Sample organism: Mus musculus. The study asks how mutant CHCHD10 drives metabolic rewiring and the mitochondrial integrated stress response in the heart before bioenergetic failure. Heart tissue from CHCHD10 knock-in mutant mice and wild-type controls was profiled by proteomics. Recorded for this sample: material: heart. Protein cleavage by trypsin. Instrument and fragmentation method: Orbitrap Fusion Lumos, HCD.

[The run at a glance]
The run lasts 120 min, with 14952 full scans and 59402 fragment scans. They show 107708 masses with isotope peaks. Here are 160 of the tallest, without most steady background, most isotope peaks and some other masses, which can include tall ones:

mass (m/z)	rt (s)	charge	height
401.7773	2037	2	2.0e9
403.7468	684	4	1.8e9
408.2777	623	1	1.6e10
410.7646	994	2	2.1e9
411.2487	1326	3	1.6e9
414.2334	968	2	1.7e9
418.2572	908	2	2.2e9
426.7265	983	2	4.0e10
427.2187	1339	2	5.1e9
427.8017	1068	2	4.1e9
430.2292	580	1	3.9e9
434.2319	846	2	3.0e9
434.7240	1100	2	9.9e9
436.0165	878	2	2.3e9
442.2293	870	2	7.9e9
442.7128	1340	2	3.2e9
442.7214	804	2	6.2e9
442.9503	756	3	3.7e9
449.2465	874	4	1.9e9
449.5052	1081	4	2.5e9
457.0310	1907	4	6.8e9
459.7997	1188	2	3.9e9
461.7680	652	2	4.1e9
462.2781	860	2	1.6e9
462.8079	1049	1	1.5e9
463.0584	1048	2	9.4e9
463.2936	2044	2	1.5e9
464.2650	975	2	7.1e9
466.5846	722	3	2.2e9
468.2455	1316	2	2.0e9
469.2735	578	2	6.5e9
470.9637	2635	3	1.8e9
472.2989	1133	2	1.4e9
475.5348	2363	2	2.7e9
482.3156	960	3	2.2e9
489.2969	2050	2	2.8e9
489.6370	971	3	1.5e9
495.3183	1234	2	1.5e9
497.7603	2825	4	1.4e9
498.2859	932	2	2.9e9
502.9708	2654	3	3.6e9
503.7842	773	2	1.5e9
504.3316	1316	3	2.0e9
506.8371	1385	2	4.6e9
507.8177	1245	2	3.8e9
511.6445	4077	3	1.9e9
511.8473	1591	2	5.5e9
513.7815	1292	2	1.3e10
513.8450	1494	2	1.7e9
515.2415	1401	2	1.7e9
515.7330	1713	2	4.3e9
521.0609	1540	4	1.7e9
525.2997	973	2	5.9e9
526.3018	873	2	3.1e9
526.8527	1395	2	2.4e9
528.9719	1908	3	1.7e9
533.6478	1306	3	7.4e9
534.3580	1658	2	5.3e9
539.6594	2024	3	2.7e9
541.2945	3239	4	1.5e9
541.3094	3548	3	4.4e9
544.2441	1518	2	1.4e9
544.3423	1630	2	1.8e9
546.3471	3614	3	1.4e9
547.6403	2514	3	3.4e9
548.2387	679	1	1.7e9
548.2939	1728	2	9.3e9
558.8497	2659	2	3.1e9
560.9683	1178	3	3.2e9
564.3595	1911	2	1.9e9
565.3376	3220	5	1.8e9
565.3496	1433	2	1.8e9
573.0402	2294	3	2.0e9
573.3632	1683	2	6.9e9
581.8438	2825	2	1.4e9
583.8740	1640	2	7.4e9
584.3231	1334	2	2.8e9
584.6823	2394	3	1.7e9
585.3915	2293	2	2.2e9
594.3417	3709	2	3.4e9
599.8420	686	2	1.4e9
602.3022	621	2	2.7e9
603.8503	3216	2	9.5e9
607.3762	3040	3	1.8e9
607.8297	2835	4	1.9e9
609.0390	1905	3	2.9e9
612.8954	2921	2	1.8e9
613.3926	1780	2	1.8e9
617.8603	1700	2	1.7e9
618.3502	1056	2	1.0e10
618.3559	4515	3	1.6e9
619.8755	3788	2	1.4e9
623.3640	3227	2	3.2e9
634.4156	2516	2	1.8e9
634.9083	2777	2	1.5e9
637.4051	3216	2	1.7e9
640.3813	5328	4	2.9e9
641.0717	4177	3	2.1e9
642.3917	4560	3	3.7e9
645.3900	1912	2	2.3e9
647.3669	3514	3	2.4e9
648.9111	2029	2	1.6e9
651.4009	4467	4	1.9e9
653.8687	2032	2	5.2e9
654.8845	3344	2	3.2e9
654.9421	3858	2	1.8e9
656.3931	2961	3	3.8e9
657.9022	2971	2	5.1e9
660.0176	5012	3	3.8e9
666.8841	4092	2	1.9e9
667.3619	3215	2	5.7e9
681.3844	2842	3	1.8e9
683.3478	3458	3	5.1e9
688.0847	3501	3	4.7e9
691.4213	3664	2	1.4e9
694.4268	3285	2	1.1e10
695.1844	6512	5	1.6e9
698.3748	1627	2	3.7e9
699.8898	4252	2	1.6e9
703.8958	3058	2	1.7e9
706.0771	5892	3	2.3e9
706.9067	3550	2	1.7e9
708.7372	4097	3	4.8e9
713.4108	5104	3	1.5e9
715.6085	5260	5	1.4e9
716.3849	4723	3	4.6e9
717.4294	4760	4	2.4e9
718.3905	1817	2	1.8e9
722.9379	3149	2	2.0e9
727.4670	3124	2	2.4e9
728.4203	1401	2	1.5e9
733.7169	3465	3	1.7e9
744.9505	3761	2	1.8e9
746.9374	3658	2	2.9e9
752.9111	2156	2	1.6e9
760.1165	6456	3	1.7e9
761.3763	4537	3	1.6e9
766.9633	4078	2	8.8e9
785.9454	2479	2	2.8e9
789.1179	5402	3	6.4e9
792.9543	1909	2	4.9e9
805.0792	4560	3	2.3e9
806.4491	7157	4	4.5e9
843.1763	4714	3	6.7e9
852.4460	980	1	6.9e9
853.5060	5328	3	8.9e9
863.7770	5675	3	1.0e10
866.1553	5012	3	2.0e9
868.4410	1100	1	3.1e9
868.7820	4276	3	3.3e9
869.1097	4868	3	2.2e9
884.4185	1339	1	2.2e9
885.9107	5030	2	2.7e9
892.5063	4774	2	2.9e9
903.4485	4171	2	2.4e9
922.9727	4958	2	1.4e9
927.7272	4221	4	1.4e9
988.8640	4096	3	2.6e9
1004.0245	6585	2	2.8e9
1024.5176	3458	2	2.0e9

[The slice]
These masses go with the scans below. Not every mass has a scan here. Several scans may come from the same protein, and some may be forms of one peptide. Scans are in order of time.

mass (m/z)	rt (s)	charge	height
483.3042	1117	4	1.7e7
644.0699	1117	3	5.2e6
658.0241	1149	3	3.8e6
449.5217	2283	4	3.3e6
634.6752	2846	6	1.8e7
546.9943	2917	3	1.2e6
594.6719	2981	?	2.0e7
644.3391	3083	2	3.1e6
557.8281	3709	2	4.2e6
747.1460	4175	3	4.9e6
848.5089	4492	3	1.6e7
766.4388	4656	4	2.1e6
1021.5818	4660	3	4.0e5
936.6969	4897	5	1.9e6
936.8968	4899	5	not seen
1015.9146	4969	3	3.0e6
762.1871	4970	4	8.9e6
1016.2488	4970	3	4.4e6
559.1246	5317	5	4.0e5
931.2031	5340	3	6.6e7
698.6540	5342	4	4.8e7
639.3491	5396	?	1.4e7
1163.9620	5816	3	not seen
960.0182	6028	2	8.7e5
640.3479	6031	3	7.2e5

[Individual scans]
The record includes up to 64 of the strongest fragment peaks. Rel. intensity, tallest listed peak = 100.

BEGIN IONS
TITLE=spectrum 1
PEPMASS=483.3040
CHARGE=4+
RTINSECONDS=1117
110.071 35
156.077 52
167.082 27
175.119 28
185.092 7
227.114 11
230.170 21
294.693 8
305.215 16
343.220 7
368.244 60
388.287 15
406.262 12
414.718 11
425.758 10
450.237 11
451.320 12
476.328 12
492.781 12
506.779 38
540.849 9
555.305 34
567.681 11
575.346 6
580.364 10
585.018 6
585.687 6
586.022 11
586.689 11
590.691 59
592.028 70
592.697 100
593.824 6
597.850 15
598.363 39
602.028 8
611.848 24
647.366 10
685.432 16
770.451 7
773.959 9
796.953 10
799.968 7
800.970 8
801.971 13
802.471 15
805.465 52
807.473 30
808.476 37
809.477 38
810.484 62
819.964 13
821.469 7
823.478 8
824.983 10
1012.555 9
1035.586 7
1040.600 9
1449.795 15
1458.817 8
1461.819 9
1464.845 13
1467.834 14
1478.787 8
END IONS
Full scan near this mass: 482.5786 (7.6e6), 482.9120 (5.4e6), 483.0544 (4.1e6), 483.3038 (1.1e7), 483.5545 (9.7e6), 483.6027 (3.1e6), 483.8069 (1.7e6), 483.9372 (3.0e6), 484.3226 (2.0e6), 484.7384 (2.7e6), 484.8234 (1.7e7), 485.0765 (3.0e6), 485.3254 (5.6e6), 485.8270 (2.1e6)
Plausible peptides:
- [+304.2071]-TIK[+304.2071]EDQK[+304.2071]R 90%
Peaks accounted for: y_1 (175.12) | cleaved tag (305.22) | y_3 2+ (368.24) | b_1 (406.26) | y_4 2+ (425.76) | b_3 2+ (476.33) | b_4 2+ (540.85) | b_5 2+ (598.36)

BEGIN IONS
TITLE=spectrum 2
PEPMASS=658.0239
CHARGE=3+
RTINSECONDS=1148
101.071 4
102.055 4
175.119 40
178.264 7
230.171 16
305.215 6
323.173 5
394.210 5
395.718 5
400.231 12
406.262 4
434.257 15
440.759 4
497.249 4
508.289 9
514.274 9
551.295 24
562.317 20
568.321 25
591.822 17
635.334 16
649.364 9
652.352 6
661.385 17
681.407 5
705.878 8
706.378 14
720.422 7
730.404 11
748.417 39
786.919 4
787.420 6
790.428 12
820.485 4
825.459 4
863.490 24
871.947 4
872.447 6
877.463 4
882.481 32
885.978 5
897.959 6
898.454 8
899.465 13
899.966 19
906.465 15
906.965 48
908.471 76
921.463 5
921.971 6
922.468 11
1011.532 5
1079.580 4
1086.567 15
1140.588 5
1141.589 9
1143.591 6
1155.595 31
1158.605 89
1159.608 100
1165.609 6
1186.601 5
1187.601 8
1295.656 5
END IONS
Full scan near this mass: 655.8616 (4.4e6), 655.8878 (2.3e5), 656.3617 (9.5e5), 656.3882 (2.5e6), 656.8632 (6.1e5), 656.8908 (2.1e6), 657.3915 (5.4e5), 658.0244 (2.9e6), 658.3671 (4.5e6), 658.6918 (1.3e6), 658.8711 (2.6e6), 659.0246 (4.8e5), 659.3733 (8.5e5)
Plausible peptides:
- [+304.2071]-GAEVESSQPLRNPQR 99%
Peaks accounted for: immonium Q (101.07) | immonium E (102.06) | y_1 (175.12) | cleaved tag (305.22) | y_3 (400.23) | y_7 2+ (440.76) | y_4-NH3 (497.25) | y_4 (514.27) | b_3 (562.32) | y_10 2+ (591.82) | p-NH3 3+ (652.35) | b_4 (661.39) | y_12 2+ (705.88) | y_12 2+ iso1 (706.38) | b_12 2+ (786.92) | b_12 2+ iso1 (787.42) | b_5 (790.43) | y_7-NH3 (863.49) | b_6 (877.46) | y_10-NH3 (1165.61)
Further peaks fit a co-eluting peptide: [+304.2071]-EGGSLPPQAR (2+, m/z 658.37): y_5 (568.32) | b_4 (635.33) | y_6 (681.41) | b_5 (748.42) | y_8 (825.46) | y_9 (882.48)

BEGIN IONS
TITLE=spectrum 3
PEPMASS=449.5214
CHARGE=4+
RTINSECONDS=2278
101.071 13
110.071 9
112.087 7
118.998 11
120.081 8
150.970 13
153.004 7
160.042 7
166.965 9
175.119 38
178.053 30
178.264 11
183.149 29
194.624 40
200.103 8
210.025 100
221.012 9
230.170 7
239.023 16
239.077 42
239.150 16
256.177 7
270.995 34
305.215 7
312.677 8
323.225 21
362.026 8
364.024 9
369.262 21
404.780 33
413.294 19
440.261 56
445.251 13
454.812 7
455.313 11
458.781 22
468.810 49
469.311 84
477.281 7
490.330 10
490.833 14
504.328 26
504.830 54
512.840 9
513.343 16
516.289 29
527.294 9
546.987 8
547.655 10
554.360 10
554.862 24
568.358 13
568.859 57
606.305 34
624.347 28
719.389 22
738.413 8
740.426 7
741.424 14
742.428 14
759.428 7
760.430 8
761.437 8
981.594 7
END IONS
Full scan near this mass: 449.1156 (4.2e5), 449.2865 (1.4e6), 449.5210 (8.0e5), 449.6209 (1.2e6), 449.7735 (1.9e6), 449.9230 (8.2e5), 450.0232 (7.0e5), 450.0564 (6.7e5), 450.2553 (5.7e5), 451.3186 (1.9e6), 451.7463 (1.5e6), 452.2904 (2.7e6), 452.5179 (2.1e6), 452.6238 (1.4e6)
Plausible peptides:
- [+304.2071]-RNILDVRPPASPR 90%
Peaks accounted for: immonium R-NH3 (112.09) | y_1 (175.12) | cleaved tag (305.22) | y_6 2+ (312.68) | y_8 2+ (440.26) | b_5 2+ (458.78) | y_5 (527.29) | y_6 (624.35)

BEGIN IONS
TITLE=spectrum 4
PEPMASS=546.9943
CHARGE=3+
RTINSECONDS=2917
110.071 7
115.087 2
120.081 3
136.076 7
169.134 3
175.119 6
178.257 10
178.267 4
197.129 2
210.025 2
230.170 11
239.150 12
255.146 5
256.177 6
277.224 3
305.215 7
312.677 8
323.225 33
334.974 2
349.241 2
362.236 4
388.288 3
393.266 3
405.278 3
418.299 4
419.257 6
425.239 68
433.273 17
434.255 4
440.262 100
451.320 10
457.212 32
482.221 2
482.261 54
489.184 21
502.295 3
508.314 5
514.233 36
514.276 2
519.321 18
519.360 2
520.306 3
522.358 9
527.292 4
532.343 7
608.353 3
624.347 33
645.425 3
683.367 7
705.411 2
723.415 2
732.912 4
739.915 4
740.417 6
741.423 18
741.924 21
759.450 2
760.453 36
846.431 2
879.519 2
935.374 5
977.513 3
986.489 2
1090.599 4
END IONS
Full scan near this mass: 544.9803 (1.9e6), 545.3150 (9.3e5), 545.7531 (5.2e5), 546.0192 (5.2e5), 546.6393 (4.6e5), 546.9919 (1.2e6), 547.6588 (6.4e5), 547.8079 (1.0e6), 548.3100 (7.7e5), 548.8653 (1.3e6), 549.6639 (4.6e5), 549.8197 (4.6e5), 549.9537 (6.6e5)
Against scan 3, the neutral mass is about 156.10 Da lighter. Shared peaks include scan 3's y_1, y_5, y_6, y_6 2+ and y_8 2+.
Plausible peptides:
- [+304.2071]-NILDVRPPASPR 99%
Peaks accounted for: y_1 (175.12) | y_2-NH3 (255.15) | cleaved tag (305.22) | y_6 2+ (312.68) | b_1 (419.26) | y_8 2+ (440.26) | b_6 2+ (508.31) | y_5 (527.29) | b_2 (532.34) | y_6 (624.35) | b_3 (645.43) | b_4 (760.45) | y_8 (879.52) | y_9-NH3 (977.51) | y_10-NH3 (1090.60)

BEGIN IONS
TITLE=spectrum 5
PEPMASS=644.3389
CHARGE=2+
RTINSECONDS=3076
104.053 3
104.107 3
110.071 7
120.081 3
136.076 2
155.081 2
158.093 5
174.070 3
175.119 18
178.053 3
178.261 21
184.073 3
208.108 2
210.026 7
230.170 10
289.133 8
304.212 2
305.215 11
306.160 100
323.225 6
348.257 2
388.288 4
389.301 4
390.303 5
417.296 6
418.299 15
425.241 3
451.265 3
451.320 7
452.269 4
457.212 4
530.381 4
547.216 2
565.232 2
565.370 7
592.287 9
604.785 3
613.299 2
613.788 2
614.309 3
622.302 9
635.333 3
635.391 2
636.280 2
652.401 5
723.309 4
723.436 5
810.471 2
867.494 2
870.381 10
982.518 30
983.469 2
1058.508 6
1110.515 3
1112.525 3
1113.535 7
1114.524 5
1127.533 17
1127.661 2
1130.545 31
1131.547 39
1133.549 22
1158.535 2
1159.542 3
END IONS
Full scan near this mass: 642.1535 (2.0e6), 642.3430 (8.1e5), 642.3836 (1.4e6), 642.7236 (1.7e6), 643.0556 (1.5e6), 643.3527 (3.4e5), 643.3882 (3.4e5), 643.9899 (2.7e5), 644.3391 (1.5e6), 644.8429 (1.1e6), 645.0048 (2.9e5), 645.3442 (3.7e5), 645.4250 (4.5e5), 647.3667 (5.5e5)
Plausible peptides:
- [+304.2071]-LFSASGDMR 99%
Peaks accounted for: immonium M (104.05) | immonium F (120.08) | y_1-NH3 (158.09) | y_1 (175.12) | y_2-NH3 (289.13) | cleaved tag (305.22) | y_2 (306.16) | a_1 (390.30) | b_1 (418.30) | b_2 (565.37) | p-H2O 2+ (635.33) | y_6 (636.28) | b_3 (652.40) | y_7 (723.31) | b_4 (723.44) | b_5 (810.47) | b_6 (867.49) | y_8 (870.38) | b_7 (982.52)

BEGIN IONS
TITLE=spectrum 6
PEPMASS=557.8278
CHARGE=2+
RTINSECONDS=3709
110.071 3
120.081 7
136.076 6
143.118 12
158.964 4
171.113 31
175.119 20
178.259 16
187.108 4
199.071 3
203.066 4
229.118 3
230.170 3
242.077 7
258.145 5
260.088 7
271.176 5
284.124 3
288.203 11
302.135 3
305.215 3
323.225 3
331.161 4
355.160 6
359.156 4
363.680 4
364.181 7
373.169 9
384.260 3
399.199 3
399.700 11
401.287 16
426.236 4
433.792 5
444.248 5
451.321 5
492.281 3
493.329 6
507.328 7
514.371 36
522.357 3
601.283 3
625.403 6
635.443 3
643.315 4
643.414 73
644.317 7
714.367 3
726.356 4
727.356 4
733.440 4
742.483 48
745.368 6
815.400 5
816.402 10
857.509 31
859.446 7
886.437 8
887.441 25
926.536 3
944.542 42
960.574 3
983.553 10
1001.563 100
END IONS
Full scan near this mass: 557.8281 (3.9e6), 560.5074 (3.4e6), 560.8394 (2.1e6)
Plausible peptides:
- LGSDVELLLR 99%
Peaks accounted for: a_2 (143.12) | b_2 (171.11) | y_1 (175.12) | internal SD (203.07) | internal VE (229.12) | internal GSD-H2O (242.08) | b_3 (258.15) | internal GSD (260.09) | y_2-NH3 (271.18) | internal SDV-H2O (284.12) | y_2 (288.20) | internal SDV (302.14) | b_4-H2O (355.16) | internal GSDV (359.16) | b_4 (373.17) | y_3-NH3 (384.26) | y_3 (401.29) | y_9-H2O 2+ (492.28) | y_4 (514.37) | b_6 (601.28) | y_5-H2O (625.40) | y_5 (643.41) | b_7 (714.37) | y_6 (742.48) | y_7 (857.51) | y_8-H2O (926.54) | y_8 (944.54) | y_9-H2O (983.55) | y_9 (1001.56)

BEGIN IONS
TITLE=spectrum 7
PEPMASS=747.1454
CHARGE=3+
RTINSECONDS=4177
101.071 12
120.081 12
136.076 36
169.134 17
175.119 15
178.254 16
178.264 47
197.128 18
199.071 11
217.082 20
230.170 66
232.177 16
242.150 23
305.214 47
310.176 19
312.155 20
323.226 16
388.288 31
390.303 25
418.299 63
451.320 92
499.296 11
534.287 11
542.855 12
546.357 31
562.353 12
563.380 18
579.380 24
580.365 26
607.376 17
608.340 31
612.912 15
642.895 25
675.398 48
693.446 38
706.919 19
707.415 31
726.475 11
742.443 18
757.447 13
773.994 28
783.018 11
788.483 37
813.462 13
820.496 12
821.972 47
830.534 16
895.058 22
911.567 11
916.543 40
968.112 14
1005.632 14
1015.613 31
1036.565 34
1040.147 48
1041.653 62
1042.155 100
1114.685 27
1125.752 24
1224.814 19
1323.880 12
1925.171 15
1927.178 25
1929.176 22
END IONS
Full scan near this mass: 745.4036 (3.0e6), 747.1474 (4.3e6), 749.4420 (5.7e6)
Plausible peptides:
- [+304.2071]-IQEIQVVK[+304.2071]LEK[+304.2071] 99%
Peaks accounted for: immonium Q (101.07) | cleaved tag (305.21) | a_1 (390.30) | b_1 (418.30) | y_1 (451.32) | b_2 (546.36) | y_2-H2O (562.35) | y_4 2+ (563.38) | y_2 (580.37) | y_5 2+ (612.91) | b_3 (675.40) | y_3 (693.45) | y_7 2+ (726.48) | b_8 2+ (773.99) | y_8 2+ (783.02) | b_4 (788.48) | b_9 2+ (830.53) | b_10 2+ (895.06) | y_10 2+ (911.57) | b_5 (916.54) | b_6 (1015.61) | b_7 (1114.69) | y_4 (1125.75) | y_5 (1224.81) | y_6 (1323.88)

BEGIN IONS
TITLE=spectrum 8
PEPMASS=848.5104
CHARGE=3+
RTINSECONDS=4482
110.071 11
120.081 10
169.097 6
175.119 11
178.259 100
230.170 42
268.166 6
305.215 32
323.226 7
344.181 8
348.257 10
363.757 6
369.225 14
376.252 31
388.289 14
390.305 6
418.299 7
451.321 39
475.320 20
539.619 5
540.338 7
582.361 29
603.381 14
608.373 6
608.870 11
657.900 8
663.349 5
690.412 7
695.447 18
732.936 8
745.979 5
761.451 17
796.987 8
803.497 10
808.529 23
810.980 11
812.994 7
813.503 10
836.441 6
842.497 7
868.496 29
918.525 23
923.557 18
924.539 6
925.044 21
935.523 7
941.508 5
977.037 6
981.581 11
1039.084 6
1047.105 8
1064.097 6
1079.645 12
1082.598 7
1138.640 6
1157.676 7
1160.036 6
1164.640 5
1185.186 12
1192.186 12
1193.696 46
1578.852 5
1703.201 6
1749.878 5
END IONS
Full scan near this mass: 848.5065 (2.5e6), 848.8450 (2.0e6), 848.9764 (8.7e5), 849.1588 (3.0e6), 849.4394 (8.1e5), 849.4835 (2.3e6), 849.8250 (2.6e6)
Plausible peptides:
- [+304.2071]-AVQSLDK[+304.2071]NGVDLLMK[+304.2071] 99%
Peaks accounted for: cleaved tag (305.22) | a_1 (348.26) | b_1 (376.25) | y_1 (451.32) | b_2 (475.32) | y_2 (582.36) | b_3 (603.38) | b_4 (690.41) | y_3 (695.45) | b_8 2+ (732.94) | b_9 2+ (761.45) | b_5 (803.50) | y_4 (808.53) | b_10 2+ (810.98) | y_9 2+ (813.50) | p-H2O 3+ (842.50) | b_11 2+ (868.50) | b_6 (918.53) | y_5 (923.56) | b_12 2+ (925.04) | b_13 2+ (981.58) | b_14 2+ (1047.11) | y_7 (1079.65) | y_8 (1193.70)

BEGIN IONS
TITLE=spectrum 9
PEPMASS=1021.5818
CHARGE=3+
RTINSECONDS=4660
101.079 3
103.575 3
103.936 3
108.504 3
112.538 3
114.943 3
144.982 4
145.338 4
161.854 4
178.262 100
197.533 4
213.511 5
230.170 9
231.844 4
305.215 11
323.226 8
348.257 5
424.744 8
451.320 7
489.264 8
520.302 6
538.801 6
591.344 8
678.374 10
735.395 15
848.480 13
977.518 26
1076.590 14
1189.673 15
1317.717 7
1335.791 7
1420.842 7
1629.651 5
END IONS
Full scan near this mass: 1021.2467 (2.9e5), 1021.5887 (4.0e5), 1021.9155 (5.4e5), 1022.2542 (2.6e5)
Plausible peptides:
- [+304.2071]-SQASGIEVIQLFPEK[+304.2071]GNM[+15.9949]GK[+304.2071] at M+1 90%
- [+304.2071]-SQASGIEVIQLFP[+15.9949]EK[+304.2071]GNMGK[+304.2071] at M+1 5%
Too few site-determining ions to place the modification firmly.
Peaks accounted for (top candidate): cleaved tag (305.22) | y_1 (451.32) | b_2 (520.30) | b_3 (591.34) | b_4 (678.37) | b_5 (735.40) | b_6 (848.48) | b_7 (977.52) | b_8 (1076.59) | b_9 (1189.67) | y_8-CH4SO (1420.84)

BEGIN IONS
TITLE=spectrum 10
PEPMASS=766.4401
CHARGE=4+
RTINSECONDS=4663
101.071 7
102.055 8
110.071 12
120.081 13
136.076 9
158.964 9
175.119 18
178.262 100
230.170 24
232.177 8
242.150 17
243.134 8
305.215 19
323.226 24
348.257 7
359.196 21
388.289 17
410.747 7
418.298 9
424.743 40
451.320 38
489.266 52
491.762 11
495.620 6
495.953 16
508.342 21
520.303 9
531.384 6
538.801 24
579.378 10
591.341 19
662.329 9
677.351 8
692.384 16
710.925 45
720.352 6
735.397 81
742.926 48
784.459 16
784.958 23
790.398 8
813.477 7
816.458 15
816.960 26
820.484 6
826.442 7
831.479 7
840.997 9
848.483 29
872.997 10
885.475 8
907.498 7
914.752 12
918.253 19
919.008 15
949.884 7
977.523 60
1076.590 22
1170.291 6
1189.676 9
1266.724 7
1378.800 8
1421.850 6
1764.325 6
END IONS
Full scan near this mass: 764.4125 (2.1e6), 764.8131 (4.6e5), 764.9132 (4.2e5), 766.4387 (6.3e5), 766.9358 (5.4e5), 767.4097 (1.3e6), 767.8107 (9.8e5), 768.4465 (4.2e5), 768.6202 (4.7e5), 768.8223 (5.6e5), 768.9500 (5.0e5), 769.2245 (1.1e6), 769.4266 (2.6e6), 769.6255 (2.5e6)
Plausible peptides:
- [+304.2071]-SQASGIEVIQLFPEK[+304.2071]GNM[+15.9949]GK[+304.2071] at M+1 98%
Peaks accounted for: immonium Q (101.07) | immonium E (102.06) | immonium F (120.08) | cleaved tag (305.22) | y_1 (451.32) | y_8 3+ (495.62) | y_8 3+ iso1 (495.95) | y_2 (508.34) | b_2 (520.30) | b_3 (591.34) | y_8-CH4SO 2+ (710.93) | b_5 (735.40) | y_8 2+ (742.93) | y_9-CH4SO 2+ (784.46) | y_9-CH4SO 2+ iso1 (784.96) | y_9 2+ (816.46) | y_9 2+ iso1 (816.96) | a_6 (820.48) | y_5 (826.44) | y_10-CH4SO 2+ (841.00) | b_6 (848.48) | y_10 2+ (873.00) | b_7 (977.52) | b_8 (1076.59) | b_9 (1189.68)

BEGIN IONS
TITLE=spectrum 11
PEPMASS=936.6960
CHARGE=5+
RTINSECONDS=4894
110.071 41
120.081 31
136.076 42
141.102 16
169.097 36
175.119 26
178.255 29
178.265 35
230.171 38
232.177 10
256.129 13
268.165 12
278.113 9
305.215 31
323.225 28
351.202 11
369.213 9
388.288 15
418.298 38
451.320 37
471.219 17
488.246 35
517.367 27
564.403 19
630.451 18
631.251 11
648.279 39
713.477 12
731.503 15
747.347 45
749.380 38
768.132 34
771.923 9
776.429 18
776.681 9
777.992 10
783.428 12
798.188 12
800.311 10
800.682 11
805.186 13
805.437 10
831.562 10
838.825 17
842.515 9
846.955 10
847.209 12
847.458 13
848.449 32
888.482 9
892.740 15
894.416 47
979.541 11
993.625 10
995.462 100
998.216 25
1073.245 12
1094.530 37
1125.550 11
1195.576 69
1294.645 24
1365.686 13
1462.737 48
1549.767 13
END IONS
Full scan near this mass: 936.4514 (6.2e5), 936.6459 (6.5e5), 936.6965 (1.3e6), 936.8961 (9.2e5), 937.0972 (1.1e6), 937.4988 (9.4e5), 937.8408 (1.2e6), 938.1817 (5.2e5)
Plausible peptides:
- [+304.2071]-LVLTYVK[+304.2071]EEGEK[+304.2071]PDFC[+57.0215]NGHSPAVTVTFVC[+57.0215]PSER at M+1 50%
- [+304.2071]-LVLTYVK[+304.2071]EEGEK[+304.2071]PDFC[+57.0215]N[+0.9840]GHSPAVTVTFVC[+57.0215]PSER 45%
The 1 Da shift has two readings: isotope or deamidation.
Peaks accounted for (top candidate): immonium H (110.07) | immonium F (120.08) | immonium Y (136.08) | internal PA-CO (141.10) | internal PA (169.10) | y_1 (175.12) | internal SPA (256.13) | internal PAV (268.17) | cleaved tag (305.22) | internal PAVT (369.21) | b_1 (418.30) | y_4-NH3 (471.22) | y_4 (488.25) | b_2 (517.37) | b_3 (630.45) | y_5-NH3 (631.25) | y_5 (648.28) | b_7 2+ (713.48) | b_4 (731.50) | y_6 (747.35) | b_12 3+ (768.13) | b_8 2+ (777.99) | b_14 3+ (838.83) | b_9 2+ (842.52) | y_7 (894.42) | b_6 (993.63) | y_8 (995.46) | b_18 3+ (998.22) | y_9 (1094.53) | y_10 (1195.58) | y_11 (1294.65) | y_12 (1365.69) | y_13 (1462.74) | y_14 (1549.77)

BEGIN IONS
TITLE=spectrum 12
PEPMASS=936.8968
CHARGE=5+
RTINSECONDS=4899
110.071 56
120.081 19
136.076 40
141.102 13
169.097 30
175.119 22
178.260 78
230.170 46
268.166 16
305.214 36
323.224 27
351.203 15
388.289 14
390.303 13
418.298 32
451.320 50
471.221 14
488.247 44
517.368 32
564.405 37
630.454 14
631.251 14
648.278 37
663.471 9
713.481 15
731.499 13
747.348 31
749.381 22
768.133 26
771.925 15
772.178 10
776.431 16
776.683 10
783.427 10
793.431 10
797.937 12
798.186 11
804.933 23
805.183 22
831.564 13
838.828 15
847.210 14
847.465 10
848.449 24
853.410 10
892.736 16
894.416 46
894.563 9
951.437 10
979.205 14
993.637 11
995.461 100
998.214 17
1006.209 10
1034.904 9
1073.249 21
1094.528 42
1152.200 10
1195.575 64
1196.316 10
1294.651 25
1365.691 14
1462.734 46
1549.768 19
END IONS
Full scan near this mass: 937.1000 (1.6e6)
Plausible peptides:
- [+304.2071]-LVLTYVK[+304.2071]EEGEK[+304.2071]PDFC[+57.0215]NGHSPAVTVTFVC[+57.0215]PSER at M+2 55%
- [+304.2071]-LVLTYVK[+304.2071]EEGEK[+304.2071]PDFC[+57.0215]N[+0.9840]GHSPAVTVTFVC[+57.0215]PSER at M+1 45%
The 1 Da shift has two readings: isotope or deamidation.
Peaks accounted for (top candidate): immonium H (110.07) | immonium F (120.08) | immonium Y (136.08) | internal PA-CO (141.10) | internal PA (169.10) | y_1 (175.12) | internal PAV (268.17) | cleaved tag (305.21) | a_1 (390.30) | b_1 (418.30) | y_4-NH3 (471.22) | y_4 (488.25) | b_2 (517.37) | b_3 (630.45) | y_5-NH3 (631.25) | y_5 (648.28) | b_4 (731.50) | y_6 (747.35) | b_12 3+ (768.13) | b_14 3+ (838.83) | y_7 (894.42) | b_5 (894.56) | b_17 3+ (979.21) | b_6 (993.64) | y_8 (995.46) | b_18 3+ (998.21) | y_9 (1094.53) | y_10 (1195.58) | y_11 (1294.65) | y_12 (1365.69) | y_13 (1462.73) | y_14 (1549.77)

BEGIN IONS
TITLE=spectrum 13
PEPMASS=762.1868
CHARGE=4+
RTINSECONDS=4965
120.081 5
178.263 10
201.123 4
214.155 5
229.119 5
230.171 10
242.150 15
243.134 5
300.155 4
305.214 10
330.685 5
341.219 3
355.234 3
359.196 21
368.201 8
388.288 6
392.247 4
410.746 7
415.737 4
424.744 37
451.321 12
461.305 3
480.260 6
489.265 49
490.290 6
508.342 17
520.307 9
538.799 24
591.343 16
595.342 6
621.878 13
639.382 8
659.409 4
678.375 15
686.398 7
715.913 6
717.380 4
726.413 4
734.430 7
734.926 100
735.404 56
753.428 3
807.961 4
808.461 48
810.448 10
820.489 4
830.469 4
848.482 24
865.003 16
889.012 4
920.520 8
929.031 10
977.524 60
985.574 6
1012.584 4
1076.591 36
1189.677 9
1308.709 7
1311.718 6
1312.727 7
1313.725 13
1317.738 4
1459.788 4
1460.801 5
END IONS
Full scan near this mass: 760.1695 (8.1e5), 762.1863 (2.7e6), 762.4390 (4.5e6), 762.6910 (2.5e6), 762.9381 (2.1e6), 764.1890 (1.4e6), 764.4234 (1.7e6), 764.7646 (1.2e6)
Plausible peptides:
- [+304.2071]-SQASGIEVIQLFPEK[+304.2071]GNMGK[+304.2071] 99%
Peaks accounted for: immonium F (120.08) | internal EV-CO (201.12) | internal IQ-CO (214.16) | internal EV (229.12) | internal IQ (242.15) | internal IE (243.13) | internal GIE (300.16) | cleaved tag (305.21) | internal VIQ (341.22) | internal IQL (355.23) | b_1 (392.25) | y_1 (451.32) | y_8 3+ (490.29) | y_2 (508.34) | b_2 (520.31) | b_3 (591.34) | y_6 2+ (621.88) | y_3 (639.38) | internal PEK[+304.2071] (659.41) | b_4 (678.38) | y_7 2+ (686.40) | b_5-H2O (717.38) | y_8-NH3 2+ (726.41) | y_8 2+ (734.93) | b_5 (735.40) | y_4 (753.43) | y_9 2+ (808.46) | y_5 (810.45) | a_6 (820.49) | b_6-H2O (830.47) | b_6 (848.48) | y_10 2+ (865.00) | y_11-NH3 2+ (920.52) | y_11 2+ (929.03) | b_7 (977.52) | y_12 2+ (985.57) | b_8 (1076.59) | b_9 (1189.68) | b_10 (1317.74)

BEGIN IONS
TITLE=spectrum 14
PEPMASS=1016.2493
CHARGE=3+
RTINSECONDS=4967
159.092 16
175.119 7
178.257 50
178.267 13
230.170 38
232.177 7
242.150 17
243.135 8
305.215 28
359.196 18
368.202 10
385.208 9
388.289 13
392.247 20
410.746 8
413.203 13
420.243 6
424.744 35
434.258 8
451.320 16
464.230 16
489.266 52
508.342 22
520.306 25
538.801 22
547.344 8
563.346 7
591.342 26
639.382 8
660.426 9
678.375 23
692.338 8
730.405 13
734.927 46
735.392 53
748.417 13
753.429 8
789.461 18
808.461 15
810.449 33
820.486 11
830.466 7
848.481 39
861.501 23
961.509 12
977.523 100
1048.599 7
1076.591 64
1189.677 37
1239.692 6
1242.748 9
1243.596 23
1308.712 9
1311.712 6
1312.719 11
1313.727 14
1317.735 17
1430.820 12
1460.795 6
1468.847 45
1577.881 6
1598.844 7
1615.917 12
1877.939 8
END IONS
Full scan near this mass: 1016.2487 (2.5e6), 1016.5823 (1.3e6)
Plausible peptides:
- [+304.2071]-SQASGIEVIQLFPEK[+304.2071]GNMGK[+304.2071] at M+1 99%
Peaks accounted for: internal IQ (242.15) | internal IE (243.14) | cleaved tag (305.22) | b_1 (392.25) | y_1 (451.32) | y_2 (508.34) | b_2 (520.31) | a_3 (563.35) | b_3 (591.34) | y_3 (639.38) | b_4 (678.38) | y_8 2+ (734.93) | b_5 (735.39) | y_4 (753.43) | y_9 2+ (808.46) | y_5 (810.45) | a_6 (820.49) | b_6-H2O (830.47) | b_6 (848.48) | internal PEK[+304.2071]GNM (961.51) | b_7 (977.52) | a_8 (1048.60) | b_8 (1076.59) | b_9 (1189.68) | y_6 (1242.75) | b_10 (1317.74) | b_11 (1430.82) | y_8 (1468.85) | b_12 (1577.88) | y_9 (1615.92)

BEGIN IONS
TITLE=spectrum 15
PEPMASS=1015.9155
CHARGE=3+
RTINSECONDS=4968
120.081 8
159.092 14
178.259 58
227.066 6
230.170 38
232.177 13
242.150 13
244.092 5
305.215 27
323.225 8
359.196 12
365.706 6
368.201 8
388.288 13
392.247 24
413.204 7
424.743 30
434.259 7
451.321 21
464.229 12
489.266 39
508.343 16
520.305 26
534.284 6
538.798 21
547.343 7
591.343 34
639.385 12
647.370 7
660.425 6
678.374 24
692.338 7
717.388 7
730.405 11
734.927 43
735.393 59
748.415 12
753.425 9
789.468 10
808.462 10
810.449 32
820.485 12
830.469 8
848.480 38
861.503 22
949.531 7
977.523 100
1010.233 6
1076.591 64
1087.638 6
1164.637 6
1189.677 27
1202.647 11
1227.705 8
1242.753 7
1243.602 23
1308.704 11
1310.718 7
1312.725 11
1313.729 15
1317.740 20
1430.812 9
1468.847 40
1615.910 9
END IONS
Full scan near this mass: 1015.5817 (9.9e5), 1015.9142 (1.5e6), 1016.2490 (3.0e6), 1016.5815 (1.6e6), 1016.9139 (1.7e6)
The same neutral mass as scan 13, in a different charge state and at about the same time. Recurring here: that scan's b_10, y_1, y_2, y_3, y_4, y_5, y_8 2+ and y_9 2+.
Plausible peptides:
- [+304.2071]-SQASGIEVIQLFPEK[+304.2071]GNMGK[+304.2071] 99%
Peaks accounted for: immonium F (120.08) | internal IQ (242.15) | cleaved tag (305.22) | b_1 (392.25) | y_1 (451.32) | y_2 (508.34) | b_2 (520.31) | b_3 (591.34) | y_3 (639.39) | b_4 (678.37) | b_5-H2O (717.39) | y_8 2+ (734.93) | b_5 (735.39) | y_4 (753.43) | y_9 2+ (808.46) | y_5 (810.45) | a_6 (820.49) | b_6-H2O (830.47) | b_6 (848.48) | a_7 (949.53) | b_7 (977.52) | p-NH3 3+ (1010.23) | b_8 (1076.59) | b_9 (1189.68) | y_6 (1242.75) | b_10 (1317.74) | b_11 (1430.81) | y_8 (1468.85) | y_9 (1615.91)

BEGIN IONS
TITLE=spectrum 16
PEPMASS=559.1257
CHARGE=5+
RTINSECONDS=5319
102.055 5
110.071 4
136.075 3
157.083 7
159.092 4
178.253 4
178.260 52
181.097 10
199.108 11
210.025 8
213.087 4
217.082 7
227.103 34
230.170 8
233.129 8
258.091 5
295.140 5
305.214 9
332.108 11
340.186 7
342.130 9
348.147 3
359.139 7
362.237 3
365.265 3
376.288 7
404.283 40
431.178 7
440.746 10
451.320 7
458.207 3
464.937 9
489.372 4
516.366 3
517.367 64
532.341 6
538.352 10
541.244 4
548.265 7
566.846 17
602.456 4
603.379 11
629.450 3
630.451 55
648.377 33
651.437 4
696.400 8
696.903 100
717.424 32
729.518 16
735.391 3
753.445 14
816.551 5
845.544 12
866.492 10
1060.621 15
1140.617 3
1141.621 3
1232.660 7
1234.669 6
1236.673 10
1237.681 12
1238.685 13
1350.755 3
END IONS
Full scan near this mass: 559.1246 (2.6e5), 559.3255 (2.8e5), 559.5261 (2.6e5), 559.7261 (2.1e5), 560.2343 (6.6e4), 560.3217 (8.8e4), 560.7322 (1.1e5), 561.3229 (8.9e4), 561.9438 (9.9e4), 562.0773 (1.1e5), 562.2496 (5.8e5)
Plausible peptides:
- [+304.2071]-VLIVSEDPELPYMRPPLSK[+304.2071] 99%
Peaks accounted for: immonium E (102.06) | immonium Y (136.08) | internal PE-CO (199.11) | internal DP (213.09) | internal SE (217.08) | internal PE (227.10) | cleaved tag (305.21) | internal SED (332.11) | internal PEL (340.19) | internal EDP (342.13) | a_1 (376.29) | b_1 (404.28) | internal VSED (431.18) | y_1 (451.32) | y_9 3+ (464.94) | a_2 (489.37) | b_2 (517.37) | y_2 (538.35) | internal PYMR (548.27) | y_7 2+ (566.85) | a_3 (602.46) | b_3 (630.45) | y_8 2+ (648.38) | y_3 (651.44) | y_9 2+ (696.90) | b_4 (729.52) | y_10 2+ (753.45) | b_5 (816.55) | y_5 (845.54) | y_12 2+ (866.49) | b_7 (1060.62)

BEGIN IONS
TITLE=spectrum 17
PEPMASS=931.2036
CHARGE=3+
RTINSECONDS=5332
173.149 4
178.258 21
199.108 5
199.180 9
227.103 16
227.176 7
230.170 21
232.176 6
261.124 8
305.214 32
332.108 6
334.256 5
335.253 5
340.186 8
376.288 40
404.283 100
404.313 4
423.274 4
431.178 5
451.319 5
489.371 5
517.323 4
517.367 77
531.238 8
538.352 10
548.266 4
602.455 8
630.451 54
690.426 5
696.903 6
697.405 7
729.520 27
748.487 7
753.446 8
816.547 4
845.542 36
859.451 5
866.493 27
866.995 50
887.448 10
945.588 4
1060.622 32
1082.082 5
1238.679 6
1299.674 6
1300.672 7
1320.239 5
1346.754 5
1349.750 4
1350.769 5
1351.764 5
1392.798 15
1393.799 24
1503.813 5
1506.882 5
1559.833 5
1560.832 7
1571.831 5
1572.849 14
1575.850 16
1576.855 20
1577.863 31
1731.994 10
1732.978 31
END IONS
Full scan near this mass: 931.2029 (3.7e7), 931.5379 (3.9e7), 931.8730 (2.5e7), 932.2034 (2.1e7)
Same neutral mass as scan 16, at another charge and at about the same time. Shared peaks include that scan's b_5, b_7, y_1, y_2, y_5, y_9 2+, y_10 2+ and y_12 2+.
Plausible peptides:
- [+304.2071]-VLIVSEDPELPYMRPPLSK[+304.2071] 99%
Peaks accounted for: internal PE-CO (199.11) | internal LI-CO (199.18) | internal PE (227.10) | internal LI (227.18) | internal PY (261.12) | cleaved tag (305.21) | internal SED (332.11) | internal PEL (340.19) | a_1 (376.29) | b_1 (404.28) | y_5 2+ (423.27) | internal VSED (431.18) | y_1 (451.32) | a_2 (489.37) | b_2 (517.37) | y_2 (538.35) | internal PYMR (548.27) | a_3 (602.46) | b_3 (630.45) | y_9 2+ (696.90) | y_9 2+ iso1 (697.41) | b_4 (729.52) | y_4 (748.49) | y_10 2+ (753.45) | b_5 (816.55) | y_5 (845.54) | y_12 2+ (866.49) | y_12 2+ iso1 (867.00) | b_6 (945.59) | b_7 (1060.62) | y_9 (1392.80) | y_9 iso1 (1393.80)

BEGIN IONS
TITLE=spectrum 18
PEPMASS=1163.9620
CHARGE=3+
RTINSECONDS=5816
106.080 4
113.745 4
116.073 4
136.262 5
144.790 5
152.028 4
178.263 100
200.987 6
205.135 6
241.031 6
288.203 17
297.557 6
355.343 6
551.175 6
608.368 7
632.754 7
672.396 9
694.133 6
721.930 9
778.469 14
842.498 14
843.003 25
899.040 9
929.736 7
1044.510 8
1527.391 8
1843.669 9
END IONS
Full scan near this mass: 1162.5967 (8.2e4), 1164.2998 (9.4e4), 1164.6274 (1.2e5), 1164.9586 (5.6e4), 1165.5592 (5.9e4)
Plausible peptides:
- [+304.2071]-LSYK[+304.2071]DQVLQLVYENGSPC[+57.0215]PSLSDLR 90%
Peaks accounted for: y_2 (288.20) | b_5 2+ (608.37) | b_6 2+ (672.40) | b_7 2+ (721.93) | b_8 2+ (778.47) | b_9 2+ (842.50) | b_9 2+ iso1 (843.00) | b_10 2+ (899.04) | y_9 (1044.51)

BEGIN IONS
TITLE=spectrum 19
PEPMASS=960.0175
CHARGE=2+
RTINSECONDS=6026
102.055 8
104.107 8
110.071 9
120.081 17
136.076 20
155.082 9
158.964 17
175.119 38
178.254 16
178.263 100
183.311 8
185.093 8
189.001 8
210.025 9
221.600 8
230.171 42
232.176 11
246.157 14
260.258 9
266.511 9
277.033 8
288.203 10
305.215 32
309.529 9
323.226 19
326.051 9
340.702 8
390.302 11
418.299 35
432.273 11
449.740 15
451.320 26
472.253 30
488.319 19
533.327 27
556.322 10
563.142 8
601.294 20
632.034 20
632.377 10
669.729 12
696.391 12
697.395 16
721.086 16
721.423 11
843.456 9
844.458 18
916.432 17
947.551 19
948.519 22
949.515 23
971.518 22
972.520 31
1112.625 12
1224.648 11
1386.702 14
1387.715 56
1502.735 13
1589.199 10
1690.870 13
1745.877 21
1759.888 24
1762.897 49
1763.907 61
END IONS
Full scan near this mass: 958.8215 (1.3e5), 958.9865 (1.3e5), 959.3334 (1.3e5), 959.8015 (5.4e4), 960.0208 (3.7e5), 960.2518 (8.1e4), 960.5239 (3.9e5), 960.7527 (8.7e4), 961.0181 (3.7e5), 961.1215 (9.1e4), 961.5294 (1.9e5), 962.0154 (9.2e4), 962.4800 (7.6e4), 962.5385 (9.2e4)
Plausible peptides:
- [+304.2071]-LDYFQPSFESLIR 99%
Peaks accounted for: immonium E (102.06) | immonium F (120.08) | immonium Y (136.08) | y_1 (175.12) | y_2 (288.20) | cleaved tag (305.22) | a_1 (390.30) | b_1 (418.30) | y_4 (488.32) | b_2 (533.33) | b_3 (696.39) | b_4 (843.46) | y_8 (948.52) | y_8 iso1 (949.52) | b_5 (971.52) | y_11 (1386.70)

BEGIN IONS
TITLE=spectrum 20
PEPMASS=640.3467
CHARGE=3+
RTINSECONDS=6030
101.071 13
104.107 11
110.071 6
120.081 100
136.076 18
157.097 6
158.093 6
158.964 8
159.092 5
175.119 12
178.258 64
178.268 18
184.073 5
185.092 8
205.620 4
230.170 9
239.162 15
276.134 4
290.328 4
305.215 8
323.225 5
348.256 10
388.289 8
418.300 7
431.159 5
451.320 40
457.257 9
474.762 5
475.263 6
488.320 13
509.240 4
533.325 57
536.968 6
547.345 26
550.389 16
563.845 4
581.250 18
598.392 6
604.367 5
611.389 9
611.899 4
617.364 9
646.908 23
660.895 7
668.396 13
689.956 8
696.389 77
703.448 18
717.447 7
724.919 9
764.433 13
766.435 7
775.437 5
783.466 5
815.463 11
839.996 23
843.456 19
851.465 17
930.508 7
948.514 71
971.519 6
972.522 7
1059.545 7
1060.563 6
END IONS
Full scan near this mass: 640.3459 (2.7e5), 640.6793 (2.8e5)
The same neutral mass as scan 19, at another charge and at about the same time. The peaks in common include scan 19's b_1, b_2, b_3, b_4, b_5, y_1, y_4 and y_8.
Plausible peptides:
- [+304.2071]-LDYFQPSFESLIR 99%
Peaks accounted for: immonium Q (101.07) | immonium F (120.08) | immonium Y (136.08) | internal PS-CO (157.10) | y_1-NH3 (158.09) | y_1 (175.12) | internal PS (185.09) | internal FQ (276.13) | cleaved tag (305.22) | b_1 (418.30) | y_8 2+ (474.76) | y_8 2+ iso1 (475.26) | y_4 (488.32) | b_2 (533.33) | y_5 (617.36) | a_3 (668.40) | b_3 (696.39) | y_6 (764.43) | a_4 (815.46) | b_4 (843.46) | y_7 (851.47) | y_8-H2O (930.51) | y_8 (948.51) | b_5 (971.52) | b_5 iso1 (972.52) | y_9-NH3 (1059.55)

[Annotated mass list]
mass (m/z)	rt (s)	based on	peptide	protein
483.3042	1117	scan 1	[+304.2071]-TIK[+304.2071]EDQK[+304.2071]R	Aifm1
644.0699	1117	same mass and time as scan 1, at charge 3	[+304.2071]-TIK[+304.2071]EDQK[+304.2071]R	Aifm1
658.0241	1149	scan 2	[+304.2071]-GAEVESSQPLRNPQR	Igf2r
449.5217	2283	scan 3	[+304.2071]-RNILDVRPPASPR	Coro6
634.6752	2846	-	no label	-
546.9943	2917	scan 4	[+304.2071]-NILDVRPPASPR	Coro6
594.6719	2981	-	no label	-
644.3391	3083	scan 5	[+304.2071]-LFSASGDMR	Igf2r
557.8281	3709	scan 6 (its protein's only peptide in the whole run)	LGSDVELLLR	Lyrm7 (rests on one peptide)
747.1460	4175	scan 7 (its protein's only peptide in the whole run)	[+304.2071]-IQEIQVVK[+304.2071]LEK[+304.2071]	Mrpl19 (rests on one peptide)
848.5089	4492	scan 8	[+304.2071]-AVQSLDK[+304.2071]NGVDLLMK[+304.2071]	Arpc5
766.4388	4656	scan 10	[+304.2071]-SQASGIEVIQLFPEK[+304.2071]GNM[+15.9949]GK[+304.2071] at M+1	Aifm1
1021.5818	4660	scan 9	[+304.2071]-SQASGIEVIQLFPEK[+304.2071]GNM[+15.9949]GK[+304.2071] at M+1 (site uncertain)	Aifm1
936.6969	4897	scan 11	[+304.2071]-LVLTYVK[+304.2071]EEGEK[+304.2071]PDFC[+57.0215]NGHSPAVTVTFVC[+57.0215]PSER at M+1 (uncertain)	Igf2r
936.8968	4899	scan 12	[+304.2071]-LVLTYVK[+304.2071]EEGEK[+304.2071]PDFC[+57.0215]NGHSPAVTVTFVC[+57.0215]PSER at M+2 (uncertain)	Igf2r
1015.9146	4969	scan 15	[+304.2071]-SQASGIEVIQLFPEK[+304.2071]GNMGK[+304.2071]	Aifm1
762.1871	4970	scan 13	[+304.2071]-SQASGIEVIQLFPEK[+304.2071]GNMGK[+304.2071]	Aifm1
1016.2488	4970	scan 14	[+304.2071]-SQASGIEVIQLFPEK[+304.2071]GNMGK[+304.2071] at M+1	Aifm1
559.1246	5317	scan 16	[+304.2071]-VLIVSEDPELPYMRPPLSK[+304.2071]	Aifm1
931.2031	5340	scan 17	[+304.2071]-VLIVSEDPELPYMRPPLSK[+304.2071]	Aifm1
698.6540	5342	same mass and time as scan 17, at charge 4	[+304.2071]-VLIVSEDPELPYMRPPLSK[+304.2071]	Aifm1
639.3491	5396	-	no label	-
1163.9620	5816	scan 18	[+304.2071]-LSYK[+304.2071]DQVLQLVYENGSPC[+57.0215]PSLSDLR	Igf2r
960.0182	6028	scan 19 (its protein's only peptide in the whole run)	[+304.2071]-LDYFQPSFESLIR	Bin3 (rests on one peptide)
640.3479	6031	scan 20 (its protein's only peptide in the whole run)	[+304.2071]-LDYFQPSFESLIR	Bin3 (rests on one peptide)

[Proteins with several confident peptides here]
- Scans 1, 9, 10, 13, 14, 15, 16 and 17: 3 peptides of Apoptosis-inducing factor 1, mitochondrial (Aifm1, Q9Z0X1). These scans cover residues 86-93, 158-176 and 322-341 of its 612 residues.
- Scans 2, 5, 11, 12 and 18: 4 peptides of Cation-independent mannose-6-phosphate receptor (Igf2r, Q07113). These scans cover residues 255-287, 1574-1598, 2150-2158 and 2418-2432 of its 2483 residues.
- Scans 3 and 4: 2 peptides of Coronin-6 (Coro6, Q920M5). These scans cover residues 408-420 of its 471 residues.